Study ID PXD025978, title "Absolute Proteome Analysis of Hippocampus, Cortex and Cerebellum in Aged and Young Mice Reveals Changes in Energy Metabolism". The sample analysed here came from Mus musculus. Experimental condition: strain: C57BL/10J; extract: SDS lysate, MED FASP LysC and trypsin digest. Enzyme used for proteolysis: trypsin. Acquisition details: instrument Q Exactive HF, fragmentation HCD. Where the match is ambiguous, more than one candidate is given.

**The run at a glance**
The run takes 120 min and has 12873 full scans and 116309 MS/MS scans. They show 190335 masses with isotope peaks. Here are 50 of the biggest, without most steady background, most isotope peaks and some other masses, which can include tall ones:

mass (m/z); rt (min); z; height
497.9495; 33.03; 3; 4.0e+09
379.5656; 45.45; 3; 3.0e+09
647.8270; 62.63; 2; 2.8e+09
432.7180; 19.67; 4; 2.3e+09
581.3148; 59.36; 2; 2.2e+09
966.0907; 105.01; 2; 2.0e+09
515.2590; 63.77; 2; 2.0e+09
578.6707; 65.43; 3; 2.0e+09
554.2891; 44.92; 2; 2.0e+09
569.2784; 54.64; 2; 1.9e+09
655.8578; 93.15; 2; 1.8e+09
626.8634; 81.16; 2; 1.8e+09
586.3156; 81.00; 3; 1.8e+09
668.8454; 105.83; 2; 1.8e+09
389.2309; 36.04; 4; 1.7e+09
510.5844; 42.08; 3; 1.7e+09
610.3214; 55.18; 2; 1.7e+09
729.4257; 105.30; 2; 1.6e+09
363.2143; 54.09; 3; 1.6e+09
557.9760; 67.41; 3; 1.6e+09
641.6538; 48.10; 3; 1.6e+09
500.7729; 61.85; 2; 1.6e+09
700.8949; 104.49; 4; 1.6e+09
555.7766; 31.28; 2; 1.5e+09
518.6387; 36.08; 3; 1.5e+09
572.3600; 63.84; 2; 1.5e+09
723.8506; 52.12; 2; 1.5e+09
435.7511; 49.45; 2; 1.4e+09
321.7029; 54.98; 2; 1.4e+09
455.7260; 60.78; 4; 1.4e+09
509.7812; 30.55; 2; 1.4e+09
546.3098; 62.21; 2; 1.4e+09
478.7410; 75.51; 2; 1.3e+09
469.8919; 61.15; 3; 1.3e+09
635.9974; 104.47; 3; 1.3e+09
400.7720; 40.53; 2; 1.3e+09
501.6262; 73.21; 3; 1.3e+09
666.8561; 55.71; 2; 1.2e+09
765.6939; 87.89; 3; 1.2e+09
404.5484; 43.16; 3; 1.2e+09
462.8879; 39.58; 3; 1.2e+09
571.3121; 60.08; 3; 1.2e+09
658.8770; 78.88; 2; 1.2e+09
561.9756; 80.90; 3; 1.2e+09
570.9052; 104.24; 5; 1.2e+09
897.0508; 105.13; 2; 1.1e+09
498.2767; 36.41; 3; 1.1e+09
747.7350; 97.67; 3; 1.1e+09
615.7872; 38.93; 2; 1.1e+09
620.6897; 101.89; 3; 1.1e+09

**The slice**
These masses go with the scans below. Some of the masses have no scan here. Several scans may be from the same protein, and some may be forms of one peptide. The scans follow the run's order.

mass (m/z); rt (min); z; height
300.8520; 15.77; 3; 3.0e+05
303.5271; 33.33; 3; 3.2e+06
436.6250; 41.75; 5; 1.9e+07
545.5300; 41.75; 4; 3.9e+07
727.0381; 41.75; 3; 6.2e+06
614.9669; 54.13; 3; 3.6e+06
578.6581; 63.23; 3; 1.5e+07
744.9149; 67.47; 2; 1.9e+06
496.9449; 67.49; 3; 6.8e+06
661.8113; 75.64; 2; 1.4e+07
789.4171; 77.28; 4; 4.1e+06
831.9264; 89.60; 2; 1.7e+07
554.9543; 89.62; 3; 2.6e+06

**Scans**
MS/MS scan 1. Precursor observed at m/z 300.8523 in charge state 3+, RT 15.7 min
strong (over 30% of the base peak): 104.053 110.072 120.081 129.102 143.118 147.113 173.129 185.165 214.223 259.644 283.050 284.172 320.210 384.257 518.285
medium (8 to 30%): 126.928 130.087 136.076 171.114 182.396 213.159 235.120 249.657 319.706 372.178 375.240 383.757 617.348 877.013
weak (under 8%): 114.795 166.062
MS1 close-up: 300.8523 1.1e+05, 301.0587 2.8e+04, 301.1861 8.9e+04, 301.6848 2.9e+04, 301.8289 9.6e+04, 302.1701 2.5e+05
Ranked matches:
1. AVLVPHHK, firm
Protein: SEC23-interacting protein (Sec23ip, Q6NZC7)
Labelled peaks: 110.072 is imm. H, 129.102 is y(1)-H2O+, 130.087 is y(1)-NH3+, 143.118 is a(2)+, 147.113 is y(1)+, 171.114 is b(2)+, 259.644 is y(4)++, 284.172 is y(2)+, 372.178 is int PHH, 518.285 is y(4)+, 617.348 is y(5)+

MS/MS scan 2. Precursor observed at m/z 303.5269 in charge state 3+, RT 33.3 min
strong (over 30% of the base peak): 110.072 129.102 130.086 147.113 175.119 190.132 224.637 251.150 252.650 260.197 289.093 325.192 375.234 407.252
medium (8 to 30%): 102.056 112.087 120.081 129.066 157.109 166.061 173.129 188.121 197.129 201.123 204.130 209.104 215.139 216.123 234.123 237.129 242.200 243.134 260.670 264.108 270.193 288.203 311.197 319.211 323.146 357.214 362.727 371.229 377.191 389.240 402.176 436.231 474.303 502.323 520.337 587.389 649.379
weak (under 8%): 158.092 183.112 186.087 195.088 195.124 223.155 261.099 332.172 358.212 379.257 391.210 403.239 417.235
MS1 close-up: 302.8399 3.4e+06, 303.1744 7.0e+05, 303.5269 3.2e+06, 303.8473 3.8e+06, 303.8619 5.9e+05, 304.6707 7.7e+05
Ranked matches:
1. RLHLELK, fair
2. RIHLEIK, speculative
Leucine and isoleucine cannot be told apart here.
Protein: SEC23-interacting protein (Sec23ip, Q6NZC7) (or a close relative)
Labelled peaks, taking the likeliest candidate: 102.056 is imm. E, 110.072 is imm. H, 112.087 is imm. R-NH3, 129.102 is y(1)-H2O+, 130.086 is y(1)-NH3+, 147.113 is y(1)+, 195.124 is y(3)++, 204.130 is b(3)++, 242.200 is a(2)+, 260.197 is y(2)+, 260.670 is b(4)++, 270.193 is b(2)+, 325.192 is b(5)++, 371.229 is y(3)-H2O+, 379.257 is a(3)+, 389.240 is y(3)+, 407.252 is b(3)+, 502.323 is y(4)+, 520.337 is b(4)+, 649.379 is b(5)+
Probable co-eluting peptide: NAHLVSLR (3+, m/z 303.85): 175.119 is y(1)+, 186.087 is b(2)+, 288.203 is y(2)+, 323.146 is b(3)+, 375.234 is y(3)+, 436.231 is b(4)+, 474.303 is y(4)+, 587.389 is y(5)+

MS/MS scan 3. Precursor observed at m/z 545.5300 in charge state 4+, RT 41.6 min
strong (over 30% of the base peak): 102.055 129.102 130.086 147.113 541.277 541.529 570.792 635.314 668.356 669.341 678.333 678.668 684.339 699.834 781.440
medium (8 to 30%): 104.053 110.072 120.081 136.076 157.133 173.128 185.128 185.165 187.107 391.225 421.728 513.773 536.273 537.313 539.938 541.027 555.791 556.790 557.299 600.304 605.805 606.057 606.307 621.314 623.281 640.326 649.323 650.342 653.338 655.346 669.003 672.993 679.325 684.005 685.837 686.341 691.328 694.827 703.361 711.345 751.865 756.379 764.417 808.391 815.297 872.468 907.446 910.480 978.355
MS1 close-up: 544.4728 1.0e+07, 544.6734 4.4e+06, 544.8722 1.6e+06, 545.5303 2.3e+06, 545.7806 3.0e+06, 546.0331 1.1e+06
Ranked matches:
1. IRETGERPSNEEIMRFSK, firm
Protein: Mitochondrial proton/calcium exchanger protein (Letm1, Q9Z2I0)
Labelled peaks: 102.055 is imm. E, 104.053 is imm. M, 120.081 is imm. F, 129.102 is y(1)-H2O+, 130.086 is y(1)-NH3+, 147.113 is y(1)+, 391.225 is y(6)++, 421.728 is b(7)++, 513.773 is b(9)++, 537.313 is y(4)+, 541.027 is prec-H2O++++, 541.277 is prec-NH3++++, 541.529 is prec-NH3++++ isotope, 557.299 is b(5)+, 570.792 is b(10)++, 600.304 is b(15)+++, 635.314 is b(11)++, 649.323 is b(16)+++, 650.342 is y(5)-H2O+, 668.356 is y(5)+, 669.341 is y(11)++, 678.333 is b(17)+++, 678.668 is b(17)+++ isotope, 686.341 is b(6)+, 691.328 is b(12)-NH3++, 699.834 is b(12)++, 756.379 is b(13)++, 764.417 is y(6)-NH3+, 781.440 is y(6)+, 910.480 is y(7)+

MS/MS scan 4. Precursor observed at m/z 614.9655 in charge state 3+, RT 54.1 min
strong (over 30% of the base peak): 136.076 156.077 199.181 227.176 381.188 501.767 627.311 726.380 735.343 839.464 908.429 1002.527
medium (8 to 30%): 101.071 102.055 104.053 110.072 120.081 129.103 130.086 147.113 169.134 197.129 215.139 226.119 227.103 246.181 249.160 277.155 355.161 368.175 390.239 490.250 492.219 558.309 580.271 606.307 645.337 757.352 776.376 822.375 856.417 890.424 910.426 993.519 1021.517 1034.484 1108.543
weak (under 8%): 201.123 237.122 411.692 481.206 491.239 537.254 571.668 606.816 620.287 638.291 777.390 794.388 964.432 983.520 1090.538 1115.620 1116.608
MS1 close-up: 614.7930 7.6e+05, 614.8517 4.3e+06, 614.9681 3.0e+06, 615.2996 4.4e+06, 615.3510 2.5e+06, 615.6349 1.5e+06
Ranked matches:
1. EIYRTMNISPEQPQH, firm
Protein: SEC23-interacting protein (Sec23ip, Q6NZC7)
Labelled peaks: 101.071 is imm. Q, 102.055 is a(1)+, 104.053 is imm. M, 110.072 is imm. H, 136.076 is imm. Y, 156.077 is y(1)+, 215.139 is a(2)+, 355.161 is int PEQ, 368.175 is y(6)++, 381.188 is y(3)+, 411.692 is y(7)++, 491.239 is y(4)-H2O+, 492.219 is y(4)-NH3+, 580.271 is int PEQPQ, 638.291 is y(5)+, 645.337 is b(5)-H2O+, 735.343 is y(6)+, 776.376 is b(6)-H2O+, 794.388 is b(6)+, 822.375 is y(7)+, 890.424 is b(7)-H2O+, 908.429 is b(7)+, 993.519 is a(8)+, 1021.517 is b(8)+, 1090.538 is b(9)-H2O+, 1108.543 is b(9)+
Probable co-eluting peptide: IIYIVHDEVK (2+, m/z 614.85): 147.113 is y(1)+, 227.176 is b(2)+, 246.181 is y(2)+, 390.239 is b(3)+, 490.250 is y(4)+, 627.311 is y(5)+, 726.380 is y(6)+, 839.464 is y(7)+, 983.520 is b(8)+, 1002.527 is y(8)+

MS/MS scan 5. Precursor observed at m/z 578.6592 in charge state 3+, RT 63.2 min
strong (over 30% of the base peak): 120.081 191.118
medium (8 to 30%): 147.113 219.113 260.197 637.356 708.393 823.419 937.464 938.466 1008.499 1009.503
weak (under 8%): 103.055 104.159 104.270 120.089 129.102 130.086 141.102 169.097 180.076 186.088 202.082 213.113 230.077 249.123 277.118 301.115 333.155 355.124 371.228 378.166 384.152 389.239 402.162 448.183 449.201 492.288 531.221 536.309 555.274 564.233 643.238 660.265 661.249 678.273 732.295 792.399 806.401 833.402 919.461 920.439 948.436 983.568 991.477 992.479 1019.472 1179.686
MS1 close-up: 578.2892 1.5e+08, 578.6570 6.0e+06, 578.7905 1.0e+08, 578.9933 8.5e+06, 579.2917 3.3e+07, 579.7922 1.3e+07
Ranked matches:
1. PAASDLPVPAEGVRNIK, tentative
Protein: Caldesmon 1 (Cald1, E9QA15), if the peptide is right
Labelled peaks: 129.102 is y(1)-H2O+, 130.086 is y(1)-NH3+, 141.102 is a(2)+, 147.113 is y(1)+, 169.097 is b(2)+, 260.197 is y(2)+, 492.288 is y(9)++, 555.274 is b(6)+, 983.568 is y(9)+, 1179.686 is y(11)+

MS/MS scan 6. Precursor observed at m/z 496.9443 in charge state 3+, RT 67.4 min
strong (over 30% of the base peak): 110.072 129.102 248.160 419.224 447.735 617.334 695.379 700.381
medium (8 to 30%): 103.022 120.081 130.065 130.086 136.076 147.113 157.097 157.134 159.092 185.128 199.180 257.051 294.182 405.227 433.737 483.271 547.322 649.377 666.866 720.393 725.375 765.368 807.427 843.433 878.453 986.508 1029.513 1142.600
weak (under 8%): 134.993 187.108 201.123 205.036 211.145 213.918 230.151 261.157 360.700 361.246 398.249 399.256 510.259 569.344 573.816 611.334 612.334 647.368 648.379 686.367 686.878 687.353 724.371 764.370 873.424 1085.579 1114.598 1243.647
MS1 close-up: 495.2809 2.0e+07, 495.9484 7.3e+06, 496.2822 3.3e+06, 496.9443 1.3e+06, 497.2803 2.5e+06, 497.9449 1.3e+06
Ranked matches:
1. VGVSSRINEWLTK, firm
Protein: Caldesmon 1 (Cald1, E9QA15)
Labelled peaks: 129.102 is a(2)+, 130.086 is y(1)-NH3+, 147.113 is y(1)+, 157.097 is b(2)+, 159.092 is imm. W, 230.151 is y(2)-H2O+, 248.160 is y(2)+, 361.246 is y(3)+, 547.322 is y(4)+, 573.816 is y(9)++, 612.334 is b(11)-H2O++, 617.334 is y(10)++, 666.866 is y(11)++, 686.367 is y(12)-H2O++, 695.379 is y(12)++

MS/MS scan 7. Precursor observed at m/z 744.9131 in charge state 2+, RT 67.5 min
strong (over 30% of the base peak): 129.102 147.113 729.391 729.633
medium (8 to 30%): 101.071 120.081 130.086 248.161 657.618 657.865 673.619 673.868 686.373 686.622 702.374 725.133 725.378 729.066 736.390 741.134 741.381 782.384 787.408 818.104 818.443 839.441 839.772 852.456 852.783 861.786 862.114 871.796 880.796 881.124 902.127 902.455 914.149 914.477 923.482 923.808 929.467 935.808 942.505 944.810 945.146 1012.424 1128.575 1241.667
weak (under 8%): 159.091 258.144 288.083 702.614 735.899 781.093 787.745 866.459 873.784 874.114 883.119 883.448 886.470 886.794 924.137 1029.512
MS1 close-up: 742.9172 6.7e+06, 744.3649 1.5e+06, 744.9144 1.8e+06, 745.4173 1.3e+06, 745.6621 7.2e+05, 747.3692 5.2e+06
Ranked matches:
1. VGVSSRINEWLTK, good
Protein: Caldesmon 1 (Cald1, E9QA15)
Labelled peaks: 129.102 is a(2)+, 130.086 is y(1)-NH3+, 147.113 is y(1)+, 159.091 is imm. W, 248.161 is y(2)+, 657.865 is y(11)-H2O++, 686.373 is y(12)-H2O++, 735.899 is prec-H2O++, 736.390 is prec-NH3++, 886.470 is y(7)-NH3+, 942.505 is b(9)+, 1128.575 is b(10)+, 1241.667 is b(11)+

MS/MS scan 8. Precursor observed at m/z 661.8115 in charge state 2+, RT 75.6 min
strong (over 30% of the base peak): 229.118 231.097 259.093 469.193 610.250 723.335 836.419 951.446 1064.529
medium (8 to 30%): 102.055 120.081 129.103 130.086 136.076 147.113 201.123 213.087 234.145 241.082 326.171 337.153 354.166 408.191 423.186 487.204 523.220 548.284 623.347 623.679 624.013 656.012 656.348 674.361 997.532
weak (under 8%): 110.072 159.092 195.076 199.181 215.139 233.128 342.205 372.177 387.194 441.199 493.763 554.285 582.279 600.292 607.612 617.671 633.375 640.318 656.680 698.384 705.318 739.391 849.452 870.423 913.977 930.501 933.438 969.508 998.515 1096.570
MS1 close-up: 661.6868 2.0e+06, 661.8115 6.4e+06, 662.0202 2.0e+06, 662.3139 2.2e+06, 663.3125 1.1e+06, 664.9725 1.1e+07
Ranked matches:
1. EEIDILSDACSK, firm
Protein: Mitochondrial proton/calcium exchanger protein (Letm1, Q9Z2I0)
Labelled peaks: 102.055 is a(1)+, 129.103 is y(1)-H2O+, 130.086 is y(1)-NH3+, 147.113 is y(1)+, 201.123 is int LS, 229.118 is int ID, 231.097 is a(2)+, 234.145 is y(2)+, 241.082 is b(2)-H2O+, 259.093 is b(2)+, 337.153 is y(3)+, 342.205 is int IDI, 354.166 is b(3)-H2O+, 372.177 is b(3)+, 408.191 is y(4)+, 469.193 is b(4)-H2O+, 487.204 is b(4)+, 523.220 is y(5)+, 582.279 is b(5)-H2O+, 600.292 is b(5)+, 610.250 is y(6)+, 705.318 is y(7)-H2O+, 723.335 is y(7)+, 836.419 is y(8)+, 933.438 is y(9)-H2O+, 951.446 is y(9)+, 1064.529 is y(10)+

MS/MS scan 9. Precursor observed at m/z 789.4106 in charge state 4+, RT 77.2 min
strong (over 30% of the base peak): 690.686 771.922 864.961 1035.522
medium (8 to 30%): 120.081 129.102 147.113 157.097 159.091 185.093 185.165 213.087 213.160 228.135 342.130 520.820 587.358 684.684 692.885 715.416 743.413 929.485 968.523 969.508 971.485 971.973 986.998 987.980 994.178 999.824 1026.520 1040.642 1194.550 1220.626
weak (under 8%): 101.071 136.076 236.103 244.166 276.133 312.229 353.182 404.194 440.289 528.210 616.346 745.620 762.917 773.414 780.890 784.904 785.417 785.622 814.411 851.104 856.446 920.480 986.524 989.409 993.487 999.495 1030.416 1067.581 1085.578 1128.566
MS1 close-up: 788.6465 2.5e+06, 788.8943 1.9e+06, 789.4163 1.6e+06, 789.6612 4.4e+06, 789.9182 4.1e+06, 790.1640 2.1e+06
Ranked matches:
1. VIVQFQPSSVPDEWGTTQDGQTRPRVVK, firm
Protein: SEC23-interacting protein (Sec23ip, Q6NZC7)
Labelled peaks: 101.071 is imm. Q, 120.081 is imm. F, 129.102 is y(1)-H2O+, 147.113 is y(1)+, 157.097 is int PS-CO, 159.091 is imm. W, 185.093 is int PS, 185.165 is a(2)+, 213.087 is int PD, 213.160 is b(2)+, 228.135 is int VQ, 276.133 is int QF, 312.229 is b(3)+, 342.130 is int PDE, 404.194 is int QFQ, 440.289 is b(4)+, 520.820 is y(9)++, 528.210 is int PDEW, 587.358 is b(5)+, 690.686 is y(18)+++, 692.885 is y(12)++, 715.416 is b(6)+, 743.413 is y(13)++, 762.917 is y(14)-H2O++, 771.922 is y(14)++, 784.904 is prec-H2O++++, 856.446 is y(15)-NH3++, 864.961 is y(15)++, 920.480 is y(16)-H2O++, 929.485 is y(16)++, 968.523 is b(9)-H2O+, 969.508 is b(9)-NH3+, 986.524 is b(9)+, 986.998 is y(17)++, 1026.520 is y(18)-H2O++, 1035.522 is y(18)++, 1040.642 is y(9)+, 1067.581 is b(10)-H2O+, 1128.566 is y(20)++, 1220.626 is y(22)++

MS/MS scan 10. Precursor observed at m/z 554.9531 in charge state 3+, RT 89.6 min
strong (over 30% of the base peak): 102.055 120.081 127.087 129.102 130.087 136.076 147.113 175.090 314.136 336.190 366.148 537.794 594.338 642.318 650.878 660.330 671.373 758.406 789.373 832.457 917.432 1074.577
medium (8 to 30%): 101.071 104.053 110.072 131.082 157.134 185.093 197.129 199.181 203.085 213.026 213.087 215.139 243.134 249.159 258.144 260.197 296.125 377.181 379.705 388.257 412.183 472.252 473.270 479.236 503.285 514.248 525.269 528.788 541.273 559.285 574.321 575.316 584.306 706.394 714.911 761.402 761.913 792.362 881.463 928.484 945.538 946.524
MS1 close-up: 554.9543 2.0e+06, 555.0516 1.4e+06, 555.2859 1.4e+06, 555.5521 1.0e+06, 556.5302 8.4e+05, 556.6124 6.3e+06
Ranked matches:
1. AMYLPDTLSPADQLK, firm
Protein: Mitochondrial proton/calcium exchanger protein (Letm1, Q9Z2I0)
Labelled peaks: 101.071 is imm. Q, 104.053 is imm. M, 129.102 is y(1)-H2O+, 130.087 is y(1)-NH3+, 136.076 is imm. Y, 147.113 is y(1)+, 175.090 is a(2)+, 203.085 is b(2)+, 260.197 is y(2)+, 296.125 is int PDT-H2O, 314.136 is int PDT, 336.190 is y(6)++, 366.148 is b(3)+, 379.705 is y(7)++, 388.257 is y(3)+, 412.183 is int PADQ, 479.236 is b(4)+, 503.285 is y(4)+, 514.248 is int PDTLS, 525.269 is int PADQL, 574.321 is y(5)+, 671.373 is y(6)+, 758.406 is y(7)+, 792.362 is b(7)+
Probable co-eluting peptide: SRVESTEQLIEIASRELEK (4+, m/z 555.05): 472.252 is b(4)+, 559.285 is b(5)+, 660.330 is b(6)+, 789.373 is b(7)+, 832.457 is y(7)+, 917.432 is b(8)+, 945.538 is y(8)+, 1074.577 is y(9)+

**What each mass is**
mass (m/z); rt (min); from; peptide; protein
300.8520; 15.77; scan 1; AVLVPHHK; Sec23ip
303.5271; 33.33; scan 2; RLHLELK (I or L uncertain); Sec23ip (or a close relative)
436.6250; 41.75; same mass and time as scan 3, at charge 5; IRETGERPSNEEIMRFSK; Letm1
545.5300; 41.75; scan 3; IRETGERPSNEEIMRFSK; Letm1
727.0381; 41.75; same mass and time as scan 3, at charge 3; IRETGERPSNEEIMRFSK; Letm1
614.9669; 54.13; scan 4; EIYRTMNISPEQPQH; Sec23ip
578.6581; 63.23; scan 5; PAASDLPVPAEGVRNIK (uncertain); Cald1, if the peptide is right
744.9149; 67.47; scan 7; VGVSSRINEWLTK; Cald1
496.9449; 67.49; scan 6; VGVSSRINEWLTK; Cald1
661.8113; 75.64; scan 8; EEIDILSDACSK; Letm1
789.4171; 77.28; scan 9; VIVQFQPSSVPDEWGTTQDGQTRPRVVK; Sec23ip
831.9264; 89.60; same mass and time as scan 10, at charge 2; AMYLPDTLSPADQLK; Letm1
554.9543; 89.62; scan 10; AMYLPDTLSPADQLK; Letm1

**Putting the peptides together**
- Scans 1, 2, 4 and 9: 4 peptides of SEC23-interacting protein (Sec23ip, Q6NZC7). These scans cover residues 394-421, 841-848, 852-858 and 984-998 of its 998 residues. 1 of the peptides could also come from a close relative.
- Scans 3, 8 and 10: 3 peptides of Mitochondrial proton/calcium exchanger protein (Letm1, Q9Z2I0). These scans cover residues 292-309, 419-433 and 542-553 of its 738 residues.